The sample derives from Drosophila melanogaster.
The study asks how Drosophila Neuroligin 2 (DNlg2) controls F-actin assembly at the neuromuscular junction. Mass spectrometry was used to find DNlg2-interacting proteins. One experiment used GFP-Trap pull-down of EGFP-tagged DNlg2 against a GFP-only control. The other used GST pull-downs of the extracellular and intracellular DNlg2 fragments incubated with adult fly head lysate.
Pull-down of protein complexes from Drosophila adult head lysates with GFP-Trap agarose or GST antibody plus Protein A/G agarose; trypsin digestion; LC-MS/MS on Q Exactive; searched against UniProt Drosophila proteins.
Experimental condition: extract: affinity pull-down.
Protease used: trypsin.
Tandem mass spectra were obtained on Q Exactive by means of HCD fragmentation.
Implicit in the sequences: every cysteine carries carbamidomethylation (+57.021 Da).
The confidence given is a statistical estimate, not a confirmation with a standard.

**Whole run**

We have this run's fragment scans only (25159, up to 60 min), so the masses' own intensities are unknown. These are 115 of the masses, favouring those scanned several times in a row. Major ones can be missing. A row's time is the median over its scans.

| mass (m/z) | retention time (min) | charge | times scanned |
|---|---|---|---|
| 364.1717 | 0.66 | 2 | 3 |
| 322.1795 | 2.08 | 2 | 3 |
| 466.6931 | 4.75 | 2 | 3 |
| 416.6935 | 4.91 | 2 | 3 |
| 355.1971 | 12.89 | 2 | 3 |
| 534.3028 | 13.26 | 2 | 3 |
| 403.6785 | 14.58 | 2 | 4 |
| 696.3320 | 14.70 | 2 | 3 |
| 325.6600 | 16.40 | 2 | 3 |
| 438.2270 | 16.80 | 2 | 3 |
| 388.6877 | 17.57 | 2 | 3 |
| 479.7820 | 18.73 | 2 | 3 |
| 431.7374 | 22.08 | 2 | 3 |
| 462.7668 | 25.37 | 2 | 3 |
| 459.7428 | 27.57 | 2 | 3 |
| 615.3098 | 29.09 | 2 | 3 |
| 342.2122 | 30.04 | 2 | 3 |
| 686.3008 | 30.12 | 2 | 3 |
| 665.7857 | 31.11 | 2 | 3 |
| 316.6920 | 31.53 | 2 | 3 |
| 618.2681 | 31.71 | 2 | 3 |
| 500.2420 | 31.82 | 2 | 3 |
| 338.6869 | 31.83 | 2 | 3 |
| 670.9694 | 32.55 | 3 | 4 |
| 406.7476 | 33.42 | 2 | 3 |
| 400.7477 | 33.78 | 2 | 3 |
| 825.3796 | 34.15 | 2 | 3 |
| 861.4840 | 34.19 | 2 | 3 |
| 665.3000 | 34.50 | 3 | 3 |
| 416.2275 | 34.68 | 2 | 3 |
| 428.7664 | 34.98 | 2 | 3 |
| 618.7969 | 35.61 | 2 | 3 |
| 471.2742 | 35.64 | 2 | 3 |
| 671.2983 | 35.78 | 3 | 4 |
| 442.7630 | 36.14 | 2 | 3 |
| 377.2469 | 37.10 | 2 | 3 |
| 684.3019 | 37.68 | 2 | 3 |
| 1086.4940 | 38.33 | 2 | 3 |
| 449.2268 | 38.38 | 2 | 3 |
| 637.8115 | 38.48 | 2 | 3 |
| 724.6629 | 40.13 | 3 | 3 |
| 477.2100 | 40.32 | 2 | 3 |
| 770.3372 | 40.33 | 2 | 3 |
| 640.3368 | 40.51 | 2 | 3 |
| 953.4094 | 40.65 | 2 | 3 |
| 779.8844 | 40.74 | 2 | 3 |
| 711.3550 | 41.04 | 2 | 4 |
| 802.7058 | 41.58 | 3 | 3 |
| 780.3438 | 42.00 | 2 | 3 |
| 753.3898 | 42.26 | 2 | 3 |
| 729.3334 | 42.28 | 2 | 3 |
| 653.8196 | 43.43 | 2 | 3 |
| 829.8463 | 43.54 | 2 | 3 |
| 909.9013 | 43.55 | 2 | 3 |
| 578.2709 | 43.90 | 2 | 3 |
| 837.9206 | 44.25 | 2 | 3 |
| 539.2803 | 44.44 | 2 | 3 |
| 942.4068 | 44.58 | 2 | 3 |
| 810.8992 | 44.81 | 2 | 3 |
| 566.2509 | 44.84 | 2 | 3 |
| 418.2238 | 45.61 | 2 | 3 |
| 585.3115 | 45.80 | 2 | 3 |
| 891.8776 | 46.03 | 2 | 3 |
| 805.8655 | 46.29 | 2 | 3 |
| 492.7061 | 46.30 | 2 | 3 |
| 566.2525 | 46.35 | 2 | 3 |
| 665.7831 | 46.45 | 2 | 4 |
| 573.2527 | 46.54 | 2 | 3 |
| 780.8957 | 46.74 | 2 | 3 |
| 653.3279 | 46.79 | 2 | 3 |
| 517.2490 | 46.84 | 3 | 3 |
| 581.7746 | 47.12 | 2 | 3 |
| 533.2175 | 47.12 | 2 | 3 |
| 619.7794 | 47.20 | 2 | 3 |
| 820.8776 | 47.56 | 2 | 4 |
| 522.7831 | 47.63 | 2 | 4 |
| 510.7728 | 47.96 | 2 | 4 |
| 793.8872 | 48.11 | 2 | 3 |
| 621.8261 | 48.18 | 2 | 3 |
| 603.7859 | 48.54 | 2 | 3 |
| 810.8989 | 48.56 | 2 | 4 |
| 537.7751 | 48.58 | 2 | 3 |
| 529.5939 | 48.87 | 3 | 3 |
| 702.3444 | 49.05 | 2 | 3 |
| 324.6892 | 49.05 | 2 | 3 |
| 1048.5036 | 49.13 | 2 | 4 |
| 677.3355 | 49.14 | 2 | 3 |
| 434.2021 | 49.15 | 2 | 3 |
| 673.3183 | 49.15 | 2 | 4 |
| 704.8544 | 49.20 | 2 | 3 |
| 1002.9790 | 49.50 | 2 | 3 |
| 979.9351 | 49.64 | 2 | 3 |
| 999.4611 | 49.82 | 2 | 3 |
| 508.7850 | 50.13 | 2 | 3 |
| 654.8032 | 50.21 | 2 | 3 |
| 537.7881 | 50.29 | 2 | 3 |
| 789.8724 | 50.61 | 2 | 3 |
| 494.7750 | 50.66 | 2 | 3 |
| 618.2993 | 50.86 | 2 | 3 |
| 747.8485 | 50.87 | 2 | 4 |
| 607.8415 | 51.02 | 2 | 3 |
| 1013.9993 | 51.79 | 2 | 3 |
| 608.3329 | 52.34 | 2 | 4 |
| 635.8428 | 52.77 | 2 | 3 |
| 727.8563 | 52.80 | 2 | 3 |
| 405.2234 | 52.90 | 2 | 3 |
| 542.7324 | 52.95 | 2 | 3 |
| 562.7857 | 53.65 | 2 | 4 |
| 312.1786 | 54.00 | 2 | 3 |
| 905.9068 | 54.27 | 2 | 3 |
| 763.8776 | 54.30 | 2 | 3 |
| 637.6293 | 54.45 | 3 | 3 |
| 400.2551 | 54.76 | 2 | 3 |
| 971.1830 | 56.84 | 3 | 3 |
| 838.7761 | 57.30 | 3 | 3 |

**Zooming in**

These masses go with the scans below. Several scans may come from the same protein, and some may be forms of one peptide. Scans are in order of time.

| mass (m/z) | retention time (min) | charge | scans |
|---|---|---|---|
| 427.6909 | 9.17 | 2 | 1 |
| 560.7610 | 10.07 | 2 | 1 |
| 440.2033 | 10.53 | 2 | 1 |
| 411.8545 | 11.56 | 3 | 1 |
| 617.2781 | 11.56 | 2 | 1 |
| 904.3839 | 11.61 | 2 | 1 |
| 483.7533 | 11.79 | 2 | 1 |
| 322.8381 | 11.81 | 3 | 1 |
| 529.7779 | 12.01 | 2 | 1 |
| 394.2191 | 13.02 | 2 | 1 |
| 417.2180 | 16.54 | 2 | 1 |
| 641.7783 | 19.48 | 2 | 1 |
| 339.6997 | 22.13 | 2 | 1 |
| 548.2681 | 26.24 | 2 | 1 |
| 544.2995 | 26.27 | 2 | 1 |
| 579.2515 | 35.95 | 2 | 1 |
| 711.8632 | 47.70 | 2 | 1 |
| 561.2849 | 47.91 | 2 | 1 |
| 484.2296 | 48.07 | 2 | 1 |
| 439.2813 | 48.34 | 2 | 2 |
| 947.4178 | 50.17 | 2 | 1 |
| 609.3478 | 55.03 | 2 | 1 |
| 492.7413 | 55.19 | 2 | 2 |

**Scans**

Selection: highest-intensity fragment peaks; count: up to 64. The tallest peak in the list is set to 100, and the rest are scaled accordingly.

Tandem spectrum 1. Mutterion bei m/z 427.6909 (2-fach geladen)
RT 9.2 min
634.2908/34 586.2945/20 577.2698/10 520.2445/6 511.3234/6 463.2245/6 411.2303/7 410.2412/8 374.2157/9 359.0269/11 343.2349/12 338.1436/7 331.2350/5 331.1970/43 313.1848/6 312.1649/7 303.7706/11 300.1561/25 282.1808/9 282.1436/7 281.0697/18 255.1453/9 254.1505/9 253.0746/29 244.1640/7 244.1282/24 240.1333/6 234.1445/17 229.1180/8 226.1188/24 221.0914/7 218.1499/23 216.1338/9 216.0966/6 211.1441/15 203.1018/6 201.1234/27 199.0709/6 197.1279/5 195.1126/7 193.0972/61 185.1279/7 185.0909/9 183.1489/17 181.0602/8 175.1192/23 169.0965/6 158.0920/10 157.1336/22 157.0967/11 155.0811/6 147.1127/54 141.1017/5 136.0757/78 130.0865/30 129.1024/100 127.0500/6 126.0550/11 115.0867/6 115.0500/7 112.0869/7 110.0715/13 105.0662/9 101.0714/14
Plausible peptides:
- GYGGGGSGSR (99%)
From: Uncharacterized protein, isoform C (Dmel\CG30122, E1JGL8)
Peaks accounted for: immonium R-NH3 (112.09), immonium Y (136.08), y1-NH3 (158.09), y1 (175.12), a2 (193.10), b2 (221.09), y5 (463.22), y6 (520.24), y7 (577.27), y8 (634.29)

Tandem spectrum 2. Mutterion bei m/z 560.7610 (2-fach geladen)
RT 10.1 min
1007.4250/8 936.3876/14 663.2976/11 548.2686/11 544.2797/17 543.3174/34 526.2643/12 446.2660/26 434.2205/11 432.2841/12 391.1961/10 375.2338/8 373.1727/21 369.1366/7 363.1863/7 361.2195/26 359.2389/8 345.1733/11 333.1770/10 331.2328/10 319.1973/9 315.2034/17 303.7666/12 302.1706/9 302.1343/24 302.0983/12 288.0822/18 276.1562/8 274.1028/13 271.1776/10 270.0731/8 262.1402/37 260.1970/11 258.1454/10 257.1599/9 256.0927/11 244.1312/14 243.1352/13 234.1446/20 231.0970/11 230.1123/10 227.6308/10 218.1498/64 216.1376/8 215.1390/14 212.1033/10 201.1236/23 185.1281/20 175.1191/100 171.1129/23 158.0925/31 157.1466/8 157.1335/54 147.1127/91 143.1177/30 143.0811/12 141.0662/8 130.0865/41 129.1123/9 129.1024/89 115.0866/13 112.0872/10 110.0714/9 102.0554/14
Plausible peptides:
- LAGSEDNAESK (99%)
From: ribose-phosphate diphosphokinase (Prps, Q9VT33)
Peaks accounted for: immonium E (102.06), y1-H2O (129.10), y1-NH3 (130.09), y1 (147.11), a2 (157.13), b2 (185.13), y2 (234.14), int GSE-H2O (256.09), int GSE (274.10), y3-H2O (345.17), y3 (363.19), y4 (434.22), y5 (548.27), y6 (663.30), y9 (936.39), y10 (1007.43)

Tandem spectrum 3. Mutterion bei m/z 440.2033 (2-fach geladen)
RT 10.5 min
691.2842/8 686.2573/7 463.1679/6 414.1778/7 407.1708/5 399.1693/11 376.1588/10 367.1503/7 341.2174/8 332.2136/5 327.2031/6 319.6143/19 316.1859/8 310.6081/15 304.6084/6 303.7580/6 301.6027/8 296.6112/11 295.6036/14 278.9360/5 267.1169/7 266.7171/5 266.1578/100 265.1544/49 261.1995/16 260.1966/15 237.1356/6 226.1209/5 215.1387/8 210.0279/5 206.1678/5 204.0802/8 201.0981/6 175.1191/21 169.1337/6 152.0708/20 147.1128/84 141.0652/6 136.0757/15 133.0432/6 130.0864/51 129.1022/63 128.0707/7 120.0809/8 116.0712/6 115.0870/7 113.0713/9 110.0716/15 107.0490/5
Plausible peptides: unknown

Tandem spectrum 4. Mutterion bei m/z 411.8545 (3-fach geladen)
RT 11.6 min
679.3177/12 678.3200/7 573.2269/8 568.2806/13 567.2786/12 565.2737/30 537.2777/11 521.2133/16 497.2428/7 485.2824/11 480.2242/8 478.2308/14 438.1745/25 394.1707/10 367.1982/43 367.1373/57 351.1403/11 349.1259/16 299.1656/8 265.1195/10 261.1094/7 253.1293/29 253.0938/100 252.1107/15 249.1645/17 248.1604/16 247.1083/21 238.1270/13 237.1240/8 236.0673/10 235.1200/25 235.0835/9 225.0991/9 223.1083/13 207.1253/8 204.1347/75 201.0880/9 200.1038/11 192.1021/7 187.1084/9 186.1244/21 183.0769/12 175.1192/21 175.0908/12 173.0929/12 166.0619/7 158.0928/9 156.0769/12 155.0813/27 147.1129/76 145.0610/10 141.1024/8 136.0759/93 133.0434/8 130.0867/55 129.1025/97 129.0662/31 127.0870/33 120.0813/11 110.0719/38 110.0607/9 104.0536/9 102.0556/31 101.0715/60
Plausible peptides:
- DHNATQAEYGK (99%)
From: Unconventional myosin ID (Myo31DF, Q23978)
Peaks accounted for: immonium Q (101.07), immonium E (102.06), immonium H (110.07), y1-H2O (129.10), y1-NH3 (130.09), immonium Y (136.08), y1 (147.11), int AT-H2O (155.08), int AT (173.09), int AE-H2O (183.08), y2-H2O (186.12), y2-NH3 (187.11), int QA (200.10), int AE (201.09), y2 (204.13), a2 (225.10), b2-H2O (235.08), int HN (252.11), b2 (253.09), b5-H2O^2 (261.11), b3-H2O (349.13), b3 (367.14), y3 (367.20), b4 (438.17), y4-H2O (478.23), b5-H2O (521.21), y5 (567.28)

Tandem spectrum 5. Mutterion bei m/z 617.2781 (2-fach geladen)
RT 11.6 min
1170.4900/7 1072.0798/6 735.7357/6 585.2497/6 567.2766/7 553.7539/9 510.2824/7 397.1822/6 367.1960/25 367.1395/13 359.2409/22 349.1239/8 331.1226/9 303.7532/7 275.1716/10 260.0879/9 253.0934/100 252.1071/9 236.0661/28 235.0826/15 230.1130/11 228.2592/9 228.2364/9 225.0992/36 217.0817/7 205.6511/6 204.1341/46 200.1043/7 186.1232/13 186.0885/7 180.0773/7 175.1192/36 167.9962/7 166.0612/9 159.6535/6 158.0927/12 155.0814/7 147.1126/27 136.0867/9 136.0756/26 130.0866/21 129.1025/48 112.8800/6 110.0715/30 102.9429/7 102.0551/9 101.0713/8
The same neutral mass as scan 4, in a different charge state and at about the same time. The peaks in common include scan 4's b2, b3, y1, y2, y3 and y5.
Plausible peptides:
- DHNATQAEYGK (99%)
From: Unconventional myosin ID (Myo31DF, Q23978)
Peaks accounted for: immonium Q (101.07), immonium E (102.06), immonium H (110.07), y1-H2O (129.10), y1-NH3 (130.09), immonium Y (136.08), y1 (147.11), int NA-CO (158.09), int NA (186.09), y2-H2O (186.12), int QA (200.10), y2 (204.13), a2 (225.10), int TQ (230.11), b2-H2O (235.08), int HN (252.11), b2 (253.09), b3-H2O (349.12), b3 (367.14), y3 (367.20), y5 (567.28)

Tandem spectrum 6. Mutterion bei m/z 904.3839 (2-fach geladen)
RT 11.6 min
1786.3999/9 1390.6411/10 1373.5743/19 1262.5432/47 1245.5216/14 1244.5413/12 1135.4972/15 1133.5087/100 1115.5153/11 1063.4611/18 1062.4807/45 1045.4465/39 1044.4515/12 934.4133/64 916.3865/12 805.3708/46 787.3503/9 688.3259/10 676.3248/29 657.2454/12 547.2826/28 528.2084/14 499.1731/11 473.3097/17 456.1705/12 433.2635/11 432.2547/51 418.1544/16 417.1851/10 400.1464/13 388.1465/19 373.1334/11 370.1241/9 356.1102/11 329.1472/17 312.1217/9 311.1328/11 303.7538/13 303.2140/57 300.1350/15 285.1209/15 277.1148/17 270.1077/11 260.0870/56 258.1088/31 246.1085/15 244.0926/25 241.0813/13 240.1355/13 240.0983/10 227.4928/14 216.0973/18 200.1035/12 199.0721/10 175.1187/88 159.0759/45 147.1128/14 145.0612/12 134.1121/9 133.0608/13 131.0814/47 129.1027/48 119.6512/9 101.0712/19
Plausible peptides:
- SASGDQEAQEEEDEKR (99%)
From: BcDNA.GH07066 (mino, Q9Y137)
Peaks accounted for: immonium Q (101.07), a2 (131.08), int SG (145.06), b2 (159.08), y1 (175.12), int AQ (200.10), int ASG (216.10), int QE-H2O (240.10), int DQ (244.09), b3 (246.11), int QE (258.11), int SGD (260.09), b4-H2O (285.12), y2 (303.21), int QEA-H2O (311.13), int QEA (329.15), int DQE (373.13), int SGDQ (388.15), b5-H2O (400.15), b5 (418.15), y3 (432.25), b6-H2O (528.21), y4 (547.28), b7-H2O (657.25), y5 (676.32), y6-H2O (787.35), y6 (805.37), y7-H2O (916.39), y7 (934.41), y8-H2O (1044.45), y8-NH3 (1045.45), y8 (1062.48), y9 (1133.51), y10-H2O (1244.54), y10-NH3 (1245.52), y10 (1262.54), y11-NH3 (1373.57)

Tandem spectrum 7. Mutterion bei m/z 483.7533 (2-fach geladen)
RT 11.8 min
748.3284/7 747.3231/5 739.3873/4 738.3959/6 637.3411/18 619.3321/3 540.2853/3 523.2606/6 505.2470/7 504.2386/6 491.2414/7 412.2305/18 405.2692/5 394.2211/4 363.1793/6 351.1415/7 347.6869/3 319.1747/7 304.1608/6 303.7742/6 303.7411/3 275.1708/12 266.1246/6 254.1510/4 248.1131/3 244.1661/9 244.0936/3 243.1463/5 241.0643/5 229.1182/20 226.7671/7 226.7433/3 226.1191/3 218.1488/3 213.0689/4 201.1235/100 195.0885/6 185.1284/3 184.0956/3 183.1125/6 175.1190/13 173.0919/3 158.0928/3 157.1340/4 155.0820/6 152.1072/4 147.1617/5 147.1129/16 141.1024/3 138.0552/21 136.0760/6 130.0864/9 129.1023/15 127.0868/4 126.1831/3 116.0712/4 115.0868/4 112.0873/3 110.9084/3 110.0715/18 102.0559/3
Plausible peptides:
- DLTPQHGAK (99%)
From: Defense protein l(2)34Fc (l(2)34Fc, Q9V3Y3)
Peaks accounted for: immonium H (110.07), y1-H2O (129.10), y1-NH3 (130.09), y1 (147.11), int HG (195.09), a2 (201.12), y2 (218.15), int PQ (226.12), b2 (229.12), int QH (266.12), y3 (275.17), y6^2 (319.17), int PQH (363.18), y4-H2O (394.22), y4 (412.23), y5-NH3 (523.26), y5 (540.29), y6 (637.34), y7 (738.40)

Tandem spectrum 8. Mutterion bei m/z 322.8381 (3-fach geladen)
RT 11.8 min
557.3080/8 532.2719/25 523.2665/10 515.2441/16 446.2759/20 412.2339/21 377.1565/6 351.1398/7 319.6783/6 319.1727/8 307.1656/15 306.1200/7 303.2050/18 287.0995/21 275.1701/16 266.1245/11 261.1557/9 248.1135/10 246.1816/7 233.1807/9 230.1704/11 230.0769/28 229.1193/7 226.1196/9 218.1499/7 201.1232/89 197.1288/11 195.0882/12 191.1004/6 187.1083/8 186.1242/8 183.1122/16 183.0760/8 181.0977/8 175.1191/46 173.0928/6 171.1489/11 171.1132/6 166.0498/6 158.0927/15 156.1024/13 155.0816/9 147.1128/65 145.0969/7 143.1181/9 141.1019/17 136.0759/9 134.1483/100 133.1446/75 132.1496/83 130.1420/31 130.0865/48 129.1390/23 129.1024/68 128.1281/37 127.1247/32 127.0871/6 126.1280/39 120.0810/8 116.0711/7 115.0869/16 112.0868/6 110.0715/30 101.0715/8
The same neutral mass as scan 7, in a different charge state and at about the same time. The peaks in common include scan 7's b2, y1, y2, y3, y4 and y6^2.
Plausible peptides:
- DLTPQHGAK (99%)
From: Defense protein l(2)34Fc (l(2)34Fc, Q9V3Y3)
Peaks accounted for: immonium Q (101.07), immonium H (110.07), y1-H2O (129.10), y1-NH3 (130.09), y1 (147.11), a2 (201.12), y2 (218.15), b2 (229.12), int HGA (266.12), y3 (275.17), y6^2 (319.17), y4 (412.23), y5-NH3 (523.27)

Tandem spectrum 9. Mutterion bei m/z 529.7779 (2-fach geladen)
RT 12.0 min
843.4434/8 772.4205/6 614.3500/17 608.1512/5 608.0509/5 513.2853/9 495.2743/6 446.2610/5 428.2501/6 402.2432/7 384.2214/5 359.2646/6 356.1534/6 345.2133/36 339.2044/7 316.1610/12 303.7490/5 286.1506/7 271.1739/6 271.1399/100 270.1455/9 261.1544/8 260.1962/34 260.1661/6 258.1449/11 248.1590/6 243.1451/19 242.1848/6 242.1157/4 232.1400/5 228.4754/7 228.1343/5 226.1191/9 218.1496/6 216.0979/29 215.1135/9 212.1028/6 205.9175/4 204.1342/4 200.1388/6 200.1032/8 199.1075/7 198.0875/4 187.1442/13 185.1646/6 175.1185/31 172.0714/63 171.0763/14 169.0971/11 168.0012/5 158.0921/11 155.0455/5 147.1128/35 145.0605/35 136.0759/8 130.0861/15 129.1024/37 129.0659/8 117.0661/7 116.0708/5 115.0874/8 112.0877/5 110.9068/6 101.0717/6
Plausible peptides:
- SGAASAPATPTK (99%)
From: Phosphatidylserine synthase (Pss, Q9VPD3)
Peaks accounted for: a2 (117.07), y1-H2O (129.10), y1-NH3 (130.09), b2 (145.06), y1 (147.11), b3-H2O (198.09), int GAA (200.10), b3 (216.10), y2 (248.16), int PAT (270.15), y3 (345.21), b5-H2O (356.15), y4-H2O (428.25), y4 (446.26), y6 (614.35), y8 (772.42)

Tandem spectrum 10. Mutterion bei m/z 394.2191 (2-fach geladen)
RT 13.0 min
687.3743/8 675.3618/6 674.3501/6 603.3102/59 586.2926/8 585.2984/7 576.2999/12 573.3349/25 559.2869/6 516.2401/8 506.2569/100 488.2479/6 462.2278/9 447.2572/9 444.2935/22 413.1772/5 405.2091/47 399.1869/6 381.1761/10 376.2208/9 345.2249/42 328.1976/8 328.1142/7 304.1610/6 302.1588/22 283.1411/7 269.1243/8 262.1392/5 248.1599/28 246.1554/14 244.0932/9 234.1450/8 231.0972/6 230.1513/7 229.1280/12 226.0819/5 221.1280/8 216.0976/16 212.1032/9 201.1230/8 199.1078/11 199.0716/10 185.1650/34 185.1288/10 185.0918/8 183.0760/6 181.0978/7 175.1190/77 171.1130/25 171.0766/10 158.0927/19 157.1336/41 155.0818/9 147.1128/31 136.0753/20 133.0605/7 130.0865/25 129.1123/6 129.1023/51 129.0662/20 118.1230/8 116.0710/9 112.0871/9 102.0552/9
Plausible peptides:
- LAPTTER (99%)
From: LD12305p (Dmel\CG4115, Q9VGA3)
Peaks accounted for: immonium E (102.06), immonium R-NH3 (112.09), immonium R (129.11), a2 (157.13), y1-NH3 (158.09), y1 (175.12), b2 (185.13), y5^2 (302.16), y2 (304.16), y3 (405.21), y4-H2O (488.25), y4 (506.26), y5-H2O (585.30), y5 (603.31), y6 (674.35)
Probable second peptide in the scan: TNEVVAR, charge 2, m/z 394.72; its peaks: b2 (216.10), y2 (246.16), y3 (345.22), y4 (444.29), y5 (573.33), y6 (687.37)

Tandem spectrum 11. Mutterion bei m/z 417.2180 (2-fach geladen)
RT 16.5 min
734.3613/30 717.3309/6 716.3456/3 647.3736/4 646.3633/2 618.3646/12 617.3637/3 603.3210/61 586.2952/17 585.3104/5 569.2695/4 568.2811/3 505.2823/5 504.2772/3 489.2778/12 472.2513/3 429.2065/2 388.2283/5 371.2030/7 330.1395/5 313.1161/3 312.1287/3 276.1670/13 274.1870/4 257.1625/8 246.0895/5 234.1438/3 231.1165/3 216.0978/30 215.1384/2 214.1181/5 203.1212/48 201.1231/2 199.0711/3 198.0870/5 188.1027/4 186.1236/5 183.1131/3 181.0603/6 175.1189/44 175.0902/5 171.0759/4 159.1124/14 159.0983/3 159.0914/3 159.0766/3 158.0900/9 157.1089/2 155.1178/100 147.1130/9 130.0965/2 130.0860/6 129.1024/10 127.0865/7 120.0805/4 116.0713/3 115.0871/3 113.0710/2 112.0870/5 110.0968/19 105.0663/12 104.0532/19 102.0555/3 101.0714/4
Plausible peptides:
- VMNTNVR (99%)
From: RE01652p (Dmel\CG12171, Q9VNF3)
Peaks accounted for: immonium M (104.05), immonium R-NH3 (112.09), y1-H2O (157.11), y1-NH3 (158.09), y1-NH3 iso1 (159.09), y1 (175.12), int NV-CO (186.12), int NT-CO (188.10), int NT-H2O (198.09), a2 (203.12), int NV (214.12), int NT (216.10), b2 (231.12), int MN (246.09), y2-NH3 (257.16), y2 (274.19), int NTN-H2O (312.13), int NTN (330.14), y3-NH3 (371.20), y3 (388.23), int NTNV (429.21), y4-NH3 (472.25), y4 (489.28), y5-H2O (585.31), y5-NH3 (586.30), y5 (603.32), y6-H2O (716.35), y6-NH3 (717.33), y6 (734.36)

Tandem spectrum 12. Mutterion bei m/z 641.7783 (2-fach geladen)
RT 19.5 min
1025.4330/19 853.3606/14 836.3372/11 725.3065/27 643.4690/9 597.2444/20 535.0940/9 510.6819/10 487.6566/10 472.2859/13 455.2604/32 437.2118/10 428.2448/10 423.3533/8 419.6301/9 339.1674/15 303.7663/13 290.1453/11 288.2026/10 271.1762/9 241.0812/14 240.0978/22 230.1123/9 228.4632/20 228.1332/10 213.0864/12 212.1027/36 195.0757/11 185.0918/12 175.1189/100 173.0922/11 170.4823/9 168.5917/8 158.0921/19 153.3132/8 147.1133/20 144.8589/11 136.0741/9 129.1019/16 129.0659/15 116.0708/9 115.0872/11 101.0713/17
Plausible peptides:
- QEATQQCFDR (99%)
From: IP21342p (CG15786-RA, C3KGQ8)
Peaks accounted for: a1 (101.07), y1-NH3 (158.09), int AT (173.09), y1 (175.12), a2 (230.11), b2-H2O (240.10), b2-NH3 (241.08), y2 (290.15), y3 (437.21), y4 (597.24), y5 (725.31), y6-NH3 (836.34), y6 (853.36)

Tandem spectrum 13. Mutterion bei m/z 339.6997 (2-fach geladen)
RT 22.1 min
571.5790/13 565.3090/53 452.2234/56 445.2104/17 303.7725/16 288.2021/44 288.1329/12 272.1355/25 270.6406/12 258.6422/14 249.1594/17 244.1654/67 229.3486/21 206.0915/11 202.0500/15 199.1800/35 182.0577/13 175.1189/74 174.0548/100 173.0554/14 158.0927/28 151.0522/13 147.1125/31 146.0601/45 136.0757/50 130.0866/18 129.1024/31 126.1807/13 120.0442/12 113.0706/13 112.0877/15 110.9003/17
Plausible peptides: unassigned

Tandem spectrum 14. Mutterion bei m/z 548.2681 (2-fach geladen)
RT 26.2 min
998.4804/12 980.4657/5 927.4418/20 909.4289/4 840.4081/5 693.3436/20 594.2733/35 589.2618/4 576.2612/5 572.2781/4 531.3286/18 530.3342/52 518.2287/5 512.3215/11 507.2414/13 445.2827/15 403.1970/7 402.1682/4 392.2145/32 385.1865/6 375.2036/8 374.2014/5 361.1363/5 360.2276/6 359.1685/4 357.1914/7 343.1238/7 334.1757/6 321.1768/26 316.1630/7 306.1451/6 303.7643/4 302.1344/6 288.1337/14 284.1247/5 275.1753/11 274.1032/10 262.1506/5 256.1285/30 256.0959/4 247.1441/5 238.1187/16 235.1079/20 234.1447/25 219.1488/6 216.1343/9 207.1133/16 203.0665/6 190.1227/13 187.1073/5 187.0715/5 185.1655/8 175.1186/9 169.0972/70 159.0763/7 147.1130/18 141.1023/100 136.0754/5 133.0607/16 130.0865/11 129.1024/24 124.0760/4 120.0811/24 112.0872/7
Plausible peptides:
- PASFVSDASSK (90%)
- APSFRCTEK (5%)
More than one peptide fits the precursor and some of the fragments.
Peaks accounted for (first sequence): immonium F (120.08), y1-H2O (129.10), y1-NH3 (130.09), a2 (141.10), y1 (147.11), int AS (159.08), b2 (169.10), int DA (187.07), int VS (187.11), int SD (203.07), int SF-CO (207.11), y2-H2O (216.13), int FV-CO (219.15), y2 (234.14), int SF (235.11), b3-H2O (238.12), int FV (247.14), b3 (256.13), int SDA (274.10), int VSD-H2O (284.12), int ASF-H2O (288.13), int VSD (302.13), int ASF (306.15), int SFV-H2O (316.16), y3 (321.18), int SFV (334.18), int SDAS (361.14), y4-H2O (374.20), a4 (375.20), b4-H2O (385.19), y4 (392.21), b4 (403.20), y5 (507.24), y6-H2O (576.26), y6 (594.27), y7 (693.34), y8 (840.41), y9-H2O (909.43), y9 (927.44), y10-H2O (980.47), y10 (998.48)

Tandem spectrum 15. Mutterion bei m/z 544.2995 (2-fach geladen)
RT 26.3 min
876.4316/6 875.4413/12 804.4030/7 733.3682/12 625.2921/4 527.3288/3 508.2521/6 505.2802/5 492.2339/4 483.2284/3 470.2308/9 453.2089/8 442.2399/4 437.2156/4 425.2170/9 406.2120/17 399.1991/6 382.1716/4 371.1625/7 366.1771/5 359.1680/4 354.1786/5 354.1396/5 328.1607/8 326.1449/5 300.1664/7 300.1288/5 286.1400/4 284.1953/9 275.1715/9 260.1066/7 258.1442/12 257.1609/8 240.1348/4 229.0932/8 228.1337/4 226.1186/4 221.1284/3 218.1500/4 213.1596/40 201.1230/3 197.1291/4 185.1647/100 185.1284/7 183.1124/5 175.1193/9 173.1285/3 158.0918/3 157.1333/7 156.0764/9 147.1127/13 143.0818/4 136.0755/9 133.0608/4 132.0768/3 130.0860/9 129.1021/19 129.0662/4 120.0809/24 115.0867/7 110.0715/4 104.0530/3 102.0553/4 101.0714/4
Plausible peptides:
- VIAAGGNVMQK (99%)
From: Unconventional myosin ID (Myo31DF, Q23978)
Peaks accounted for: immonium Q (101.07), immonium M (104.05), int AA-CO (115.09), int AG (129.07), y1-H2O (129.10), y1-NH3 (130.09), int AA (143.08), y1 (147.11), int IA-CO (157.13), int IA (185.13), a2 (185.16), b2 (213.16), int GGN (229.09), y2-H2O (257.16), y2-NH3 (258.14), int MQ (260.11), y2 (275.17), b3 (284.20), int AGGN (300.13), int GGNV (328.16), y3 (406.21), y4 (505.28), y7 (733.37), y8 (804.40), y9 (875.44)

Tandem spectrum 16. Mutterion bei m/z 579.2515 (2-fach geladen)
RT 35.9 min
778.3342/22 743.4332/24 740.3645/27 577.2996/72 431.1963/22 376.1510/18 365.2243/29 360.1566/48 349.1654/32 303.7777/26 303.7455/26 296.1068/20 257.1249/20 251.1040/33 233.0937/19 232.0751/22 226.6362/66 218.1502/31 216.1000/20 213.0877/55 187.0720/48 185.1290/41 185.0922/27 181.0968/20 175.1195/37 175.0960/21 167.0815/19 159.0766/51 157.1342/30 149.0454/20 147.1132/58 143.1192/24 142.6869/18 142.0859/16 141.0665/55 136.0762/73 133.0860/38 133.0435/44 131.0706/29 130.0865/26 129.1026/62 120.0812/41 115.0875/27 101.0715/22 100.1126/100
Plausible peptides:
- ADACYPDFAK (95%)
From: a variant or close relative of Sterol carrier protein 2 (ScpX, Q9VJ43)
Peaks accounted for: immonium F (120.08), y1-H2O (129.10), y1-NH3 (130.09), immonium C(cam) (133.04), immonium Y (136.08), y1 (147.11), a2 (159.08), b2 (187.07), y2 (218.15), int PDF (360.16), int YPD (376.15), int PDFA (431.20), y5 (577.30), y6 (740.36)

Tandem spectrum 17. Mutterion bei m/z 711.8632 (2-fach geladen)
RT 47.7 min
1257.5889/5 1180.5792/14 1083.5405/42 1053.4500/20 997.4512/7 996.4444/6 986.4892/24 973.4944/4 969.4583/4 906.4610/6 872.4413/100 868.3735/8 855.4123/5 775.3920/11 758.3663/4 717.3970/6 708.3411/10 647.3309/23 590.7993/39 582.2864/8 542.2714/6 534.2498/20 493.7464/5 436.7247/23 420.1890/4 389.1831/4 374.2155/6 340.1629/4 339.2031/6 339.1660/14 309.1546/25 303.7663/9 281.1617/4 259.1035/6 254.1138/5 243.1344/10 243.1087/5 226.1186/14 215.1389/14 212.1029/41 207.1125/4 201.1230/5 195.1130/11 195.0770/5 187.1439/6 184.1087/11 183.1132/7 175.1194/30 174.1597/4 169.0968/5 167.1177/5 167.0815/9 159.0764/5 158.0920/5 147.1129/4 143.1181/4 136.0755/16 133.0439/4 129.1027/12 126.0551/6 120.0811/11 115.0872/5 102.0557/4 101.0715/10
Plausible peptides:
- LEPPNPQLCAQR (99%)
From: LD12305p (Dmel\CG4115, Q9VGA3)
Peaks accounted for: immonium Q (101.07), immonium E (102.06), immonium C(cam) (133.04), y1-NH3 (158.09), int PP-CO (167.12), y1 (175.12), int PN-CO (184.11), int PP (195.11), int PN (212.10), a2 (215.14), int PQ (226.12), b2 (243.13), int PPN (309.15), int PQL (339.20), int NPQ (340.16), y3 (374.22), y7^2 (436.72), y8^2 (493.75), y4 (534.25), y9^2 (542.27), y10-NH3^2 (582.29), y10^2 (590.80), y5 (647.33), y6-NH3 (758.37), y6 (775.39), y7-NH3 (855.41), y7 (872.44), y8-NH3 (969.46), y8 (986.49), y9 (1083.54)

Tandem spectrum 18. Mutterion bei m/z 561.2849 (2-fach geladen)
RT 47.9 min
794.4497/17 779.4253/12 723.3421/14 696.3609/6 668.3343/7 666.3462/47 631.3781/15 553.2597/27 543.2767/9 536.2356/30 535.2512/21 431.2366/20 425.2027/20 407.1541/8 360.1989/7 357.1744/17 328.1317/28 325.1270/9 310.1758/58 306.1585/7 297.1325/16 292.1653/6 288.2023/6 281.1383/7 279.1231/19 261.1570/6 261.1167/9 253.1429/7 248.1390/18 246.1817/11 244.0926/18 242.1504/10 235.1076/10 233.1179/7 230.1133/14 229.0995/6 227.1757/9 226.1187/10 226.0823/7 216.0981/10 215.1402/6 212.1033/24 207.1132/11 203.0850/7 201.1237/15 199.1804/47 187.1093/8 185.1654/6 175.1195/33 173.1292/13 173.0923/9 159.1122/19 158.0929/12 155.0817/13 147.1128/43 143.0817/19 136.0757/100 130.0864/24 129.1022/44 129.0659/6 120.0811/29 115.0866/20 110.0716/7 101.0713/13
Plausible peptides: unidentified

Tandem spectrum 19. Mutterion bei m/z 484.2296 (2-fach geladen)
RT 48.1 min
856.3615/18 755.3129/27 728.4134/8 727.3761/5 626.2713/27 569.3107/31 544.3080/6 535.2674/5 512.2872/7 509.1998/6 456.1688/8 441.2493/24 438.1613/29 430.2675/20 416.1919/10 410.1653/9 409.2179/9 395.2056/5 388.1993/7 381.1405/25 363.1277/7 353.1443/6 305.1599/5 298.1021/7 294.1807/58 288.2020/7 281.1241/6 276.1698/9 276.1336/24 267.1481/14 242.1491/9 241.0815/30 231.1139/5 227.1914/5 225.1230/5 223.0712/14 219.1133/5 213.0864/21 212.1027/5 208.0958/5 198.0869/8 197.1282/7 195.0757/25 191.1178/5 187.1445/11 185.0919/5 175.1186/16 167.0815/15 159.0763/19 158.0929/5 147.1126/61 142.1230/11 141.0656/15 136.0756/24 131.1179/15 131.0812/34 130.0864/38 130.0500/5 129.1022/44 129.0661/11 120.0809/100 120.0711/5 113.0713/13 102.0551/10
Plausible peptides:
- [Gln->pyro-Glu]-QEGTGAFFK (99%)
From: ADP,ATP carrier protein (sesB, Q26365)
Peaks accounted for: immonium E (102.06), immonium F (120.08), int GA (129.07), y1-H2O (129.10), y1-NH3 (130.09), int GT-CO (131.08), int GT-H2O (141.07), y1 (147.11), int GT (159.08), int AF-CO (191.12), a2 (213.09), int AF (219.11), b2-H2O (223.07), b2 (241.08), int GAF (276.13), y2-H2O (276.17), y2 (294.18), b3 (298.10), b4-H2O (381.14), b5-H2O (438.16), y3 (441.25), b5 (456.17), b6-H2O (509.20), y4 (512.29), y5 (569.31), y7 (727.38)
Probable second peptide in the scan: LTEGCSFR, charge 2, m/z 485.23; its peaks: y1 (175.12), y3 (409.22), y5 (626.27), y6 (755.31), y7 (856.36)

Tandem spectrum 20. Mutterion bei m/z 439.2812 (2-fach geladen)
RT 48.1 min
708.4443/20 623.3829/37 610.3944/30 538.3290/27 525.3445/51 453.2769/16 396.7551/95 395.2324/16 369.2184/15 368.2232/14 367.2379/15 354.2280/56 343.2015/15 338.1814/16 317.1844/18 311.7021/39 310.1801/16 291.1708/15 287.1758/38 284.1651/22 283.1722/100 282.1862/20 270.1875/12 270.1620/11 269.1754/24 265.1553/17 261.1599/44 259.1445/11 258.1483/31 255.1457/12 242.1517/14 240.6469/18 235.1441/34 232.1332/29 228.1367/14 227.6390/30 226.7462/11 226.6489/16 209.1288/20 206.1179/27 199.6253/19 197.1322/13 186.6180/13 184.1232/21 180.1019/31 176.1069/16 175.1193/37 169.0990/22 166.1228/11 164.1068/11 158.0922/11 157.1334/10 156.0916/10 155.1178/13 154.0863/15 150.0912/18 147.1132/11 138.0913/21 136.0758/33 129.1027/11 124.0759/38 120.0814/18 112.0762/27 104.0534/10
Plausible peptides: not identified

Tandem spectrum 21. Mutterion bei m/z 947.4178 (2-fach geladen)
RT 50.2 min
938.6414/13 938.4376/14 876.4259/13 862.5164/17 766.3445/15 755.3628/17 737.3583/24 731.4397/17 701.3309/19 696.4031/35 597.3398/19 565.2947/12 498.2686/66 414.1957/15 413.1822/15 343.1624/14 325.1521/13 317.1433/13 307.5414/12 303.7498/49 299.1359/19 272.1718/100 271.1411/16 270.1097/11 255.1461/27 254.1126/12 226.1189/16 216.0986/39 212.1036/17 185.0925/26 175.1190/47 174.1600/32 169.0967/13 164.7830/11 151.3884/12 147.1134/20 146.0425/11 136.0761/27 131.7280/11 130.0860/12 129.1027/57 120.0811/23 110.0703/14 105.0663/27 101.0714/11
Plausible peptides:
- SQTTEDEYEDVVPEPR (90%)
From: Uncharacterized protein, isoform C (Dmel\CG30122, E1JGL8)
Peaks accounted for: immonium Q (101.07), immonium Y (136.08), y1 (175.12), b2 (216.10), y2-NH3 (255.15), y2 (272.17), b3-H2O (299.14), b3 (317.14), y4 (498.27), y5 (597.34), y6 (696.40)

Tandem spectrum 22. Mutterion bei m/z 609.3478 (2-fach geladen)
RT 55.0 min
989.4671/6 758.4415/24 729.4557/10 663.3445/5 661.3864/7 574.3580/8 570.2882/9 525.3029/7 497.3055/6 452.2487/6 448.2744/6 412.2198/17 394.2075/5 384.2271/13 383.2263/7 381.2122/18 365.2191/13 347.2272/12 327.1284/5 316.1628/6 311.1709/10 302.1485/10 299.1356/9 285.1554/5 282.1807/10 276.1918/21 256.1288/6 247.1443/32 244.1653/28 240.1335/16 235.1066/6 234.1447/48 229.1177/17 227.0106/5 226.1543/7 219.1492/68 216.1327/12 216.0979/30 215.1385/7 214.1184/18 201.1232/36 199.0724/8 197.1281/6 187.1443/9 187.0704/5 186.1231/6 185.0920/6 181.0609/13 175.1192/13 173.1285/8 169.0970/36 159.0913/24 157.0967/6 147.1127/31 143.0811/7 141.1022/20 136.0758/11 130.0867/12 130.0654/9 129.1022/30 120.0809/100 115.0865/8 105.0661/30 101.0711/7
Plausible peptides:
- FVVNPSGGLISK (99%)
From: Sterol carrier protein 2 (ScpX, Q9VJ43)
Peaks accounted for: immonium F (120.08), y1-H2O (129.10), y1-NH3 (130.09), y1 (147.11), y2-H2O (216.13), a2 (219.15), y2 (234.14), b2 (247.14), int NPS (299.14), int VNP (311.17), y3 (347.23), int PSGGL (412.22), int PSGGLI (525.30), y6 (574.36), y7 (661.39), y8 (758.44)

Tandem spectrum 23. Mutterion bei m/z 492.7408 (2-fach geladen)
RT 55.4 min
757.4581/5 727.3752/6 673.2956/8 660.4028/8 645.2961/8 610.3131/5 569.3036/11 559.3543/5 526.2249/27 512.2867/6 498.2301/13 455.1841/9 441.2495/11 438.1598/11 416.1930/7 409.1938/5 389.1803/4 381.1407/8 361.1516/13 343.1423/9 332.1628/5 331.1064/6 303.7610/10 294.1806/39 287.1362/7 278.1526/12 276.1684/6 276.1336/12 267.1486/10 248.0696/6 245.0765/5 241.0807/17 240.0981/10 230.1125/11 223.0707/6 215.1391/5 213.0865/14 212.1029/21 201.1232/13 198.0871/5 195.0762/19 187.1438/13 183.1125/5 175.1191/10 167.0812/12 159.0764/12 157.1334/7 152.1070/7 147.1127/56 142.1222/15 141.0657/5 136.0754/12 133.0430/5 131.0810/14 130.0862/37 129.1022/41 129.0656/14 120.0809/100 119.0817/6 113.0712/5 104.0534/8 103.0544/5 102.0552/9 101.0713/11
Against scan 19, this peptide measures about 17.02 Da heavier. The peaks in common include that scan's y1, y2, y3, y4, y5 and y7.
Plausible peptides:
- QEGTGAFFK (99%)
From: ADP,ATP carrier protein (sesB, Q26365)
Peaks accounted for: a1 (101.07), immonium E (102.06), immonium F (120.08), int GA (129.07), y1-H2O (129.10), y1-NH3 (130.09), int GT-CO (131.08), int GT-H2O (141.07), y1 (147.11), int GT (159.08), a2 (230.11), b2-H2O (240.10), b2-NH3 (241.08), int GAF (276.13), y2-H2O (276.17), a3 (287.14), y2 (294.18), y3 (441.25), b5-H2O (455.18), y4 (512.29), b6-H2O (526.22), y5 (569.30), b7-H2O (673.30), y7 (727.38)

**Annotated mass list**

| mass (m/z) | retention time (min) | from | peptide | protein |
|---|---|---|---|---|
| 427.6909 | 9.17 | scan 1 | GYGGGGSGSR | Uncharacterized protein, isoform C (E1JGL8) |
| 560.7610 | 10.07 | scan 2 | LAGSEDNAESK | Prps |
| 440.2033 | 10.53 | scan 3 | unknown | - |
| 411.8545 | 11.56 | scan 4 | DHNATQAEYGK | Myo31DF |
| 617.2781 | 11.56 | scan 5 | DHNATQAEYGK | Myo31DF |
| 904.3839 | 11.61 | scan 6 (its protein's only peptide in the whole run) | SASGDQEAQEEEDEKR | mino (rests on one peptide) |
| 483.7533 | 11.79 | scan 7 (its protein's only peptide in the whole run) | DLTPQHGAK | l(2)34Fc (rests on one peptide) |
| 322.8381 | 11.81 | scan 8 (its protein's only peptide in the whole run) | DLTPQHGAK | l(2)34Fc (rests on one peptide) |
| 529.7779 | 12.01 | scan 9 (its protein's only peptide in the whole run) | SGAASAPATPTK | Pss (rests on one peptide) |
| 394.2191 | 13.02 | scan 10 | LAPTTER | LD12305p (Q9VGA3) |
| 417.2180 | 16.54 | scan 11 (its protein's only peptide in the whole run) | VMNTNVR | RE01652p (Q9VNF3) (rests on one peptide) |
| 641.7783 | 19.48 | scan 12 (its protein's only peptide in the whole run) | QEATQQCFDR | IP21342p (C3KGQ8) (rests on one peptide) |
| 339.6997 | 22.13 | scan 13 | unknown | - |
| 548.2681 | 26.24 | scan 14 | PASFVSDASSK | - |
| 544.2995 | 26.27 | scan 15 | VIAAGGNVMQK | Myo31DF |
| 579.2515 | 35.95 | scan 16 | ADACYPDFAK | a variant or close relative of ScpX |
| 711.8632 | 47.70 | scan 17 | LEPPNPQLCAQR | LD12305p (Q9VGA3) |
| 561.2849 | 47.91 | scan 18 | unknown | - |
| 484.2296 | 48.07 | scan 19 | [Gln->pyro-Glu]-QEGTGAFFK | sesB |
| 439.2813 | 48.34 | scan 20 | unknown | - |
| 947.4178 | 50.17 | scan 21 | SQTTEDEYEDVVPEPR | Uncharacterized protein, isoform C (E1JGL8) |
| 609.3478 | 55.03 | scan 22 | FVVNPSGGLISK | ScpX |
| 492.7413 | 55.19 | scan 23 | QEGTGAFFK | sesB |

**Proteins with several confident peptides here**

- Scans 1 and 21: 2 peptides of Uncharacterized protein, isoform C (Dmel\CG30122, E1JGL8). These scans cover residues 659-674 and 987-996 of its 1272 residues.
- Scans 4, 5 and 15: 2 peptides of Unconventional myosin ID (Myo31DF, Q23978). These scans cover residues 315-336 of its 1011 residues.
- Scans 10 and 17: 2 peptides of LD12305p (Dmel\CG4115, Q9VGA3). These scans cover residues 27-38 and 138-144 of its 220 residues.
- Scans 16 and 22: 2 peptides of Sterol carrier protein 2 (ScpX, Q9VJ43) or of its close relatives.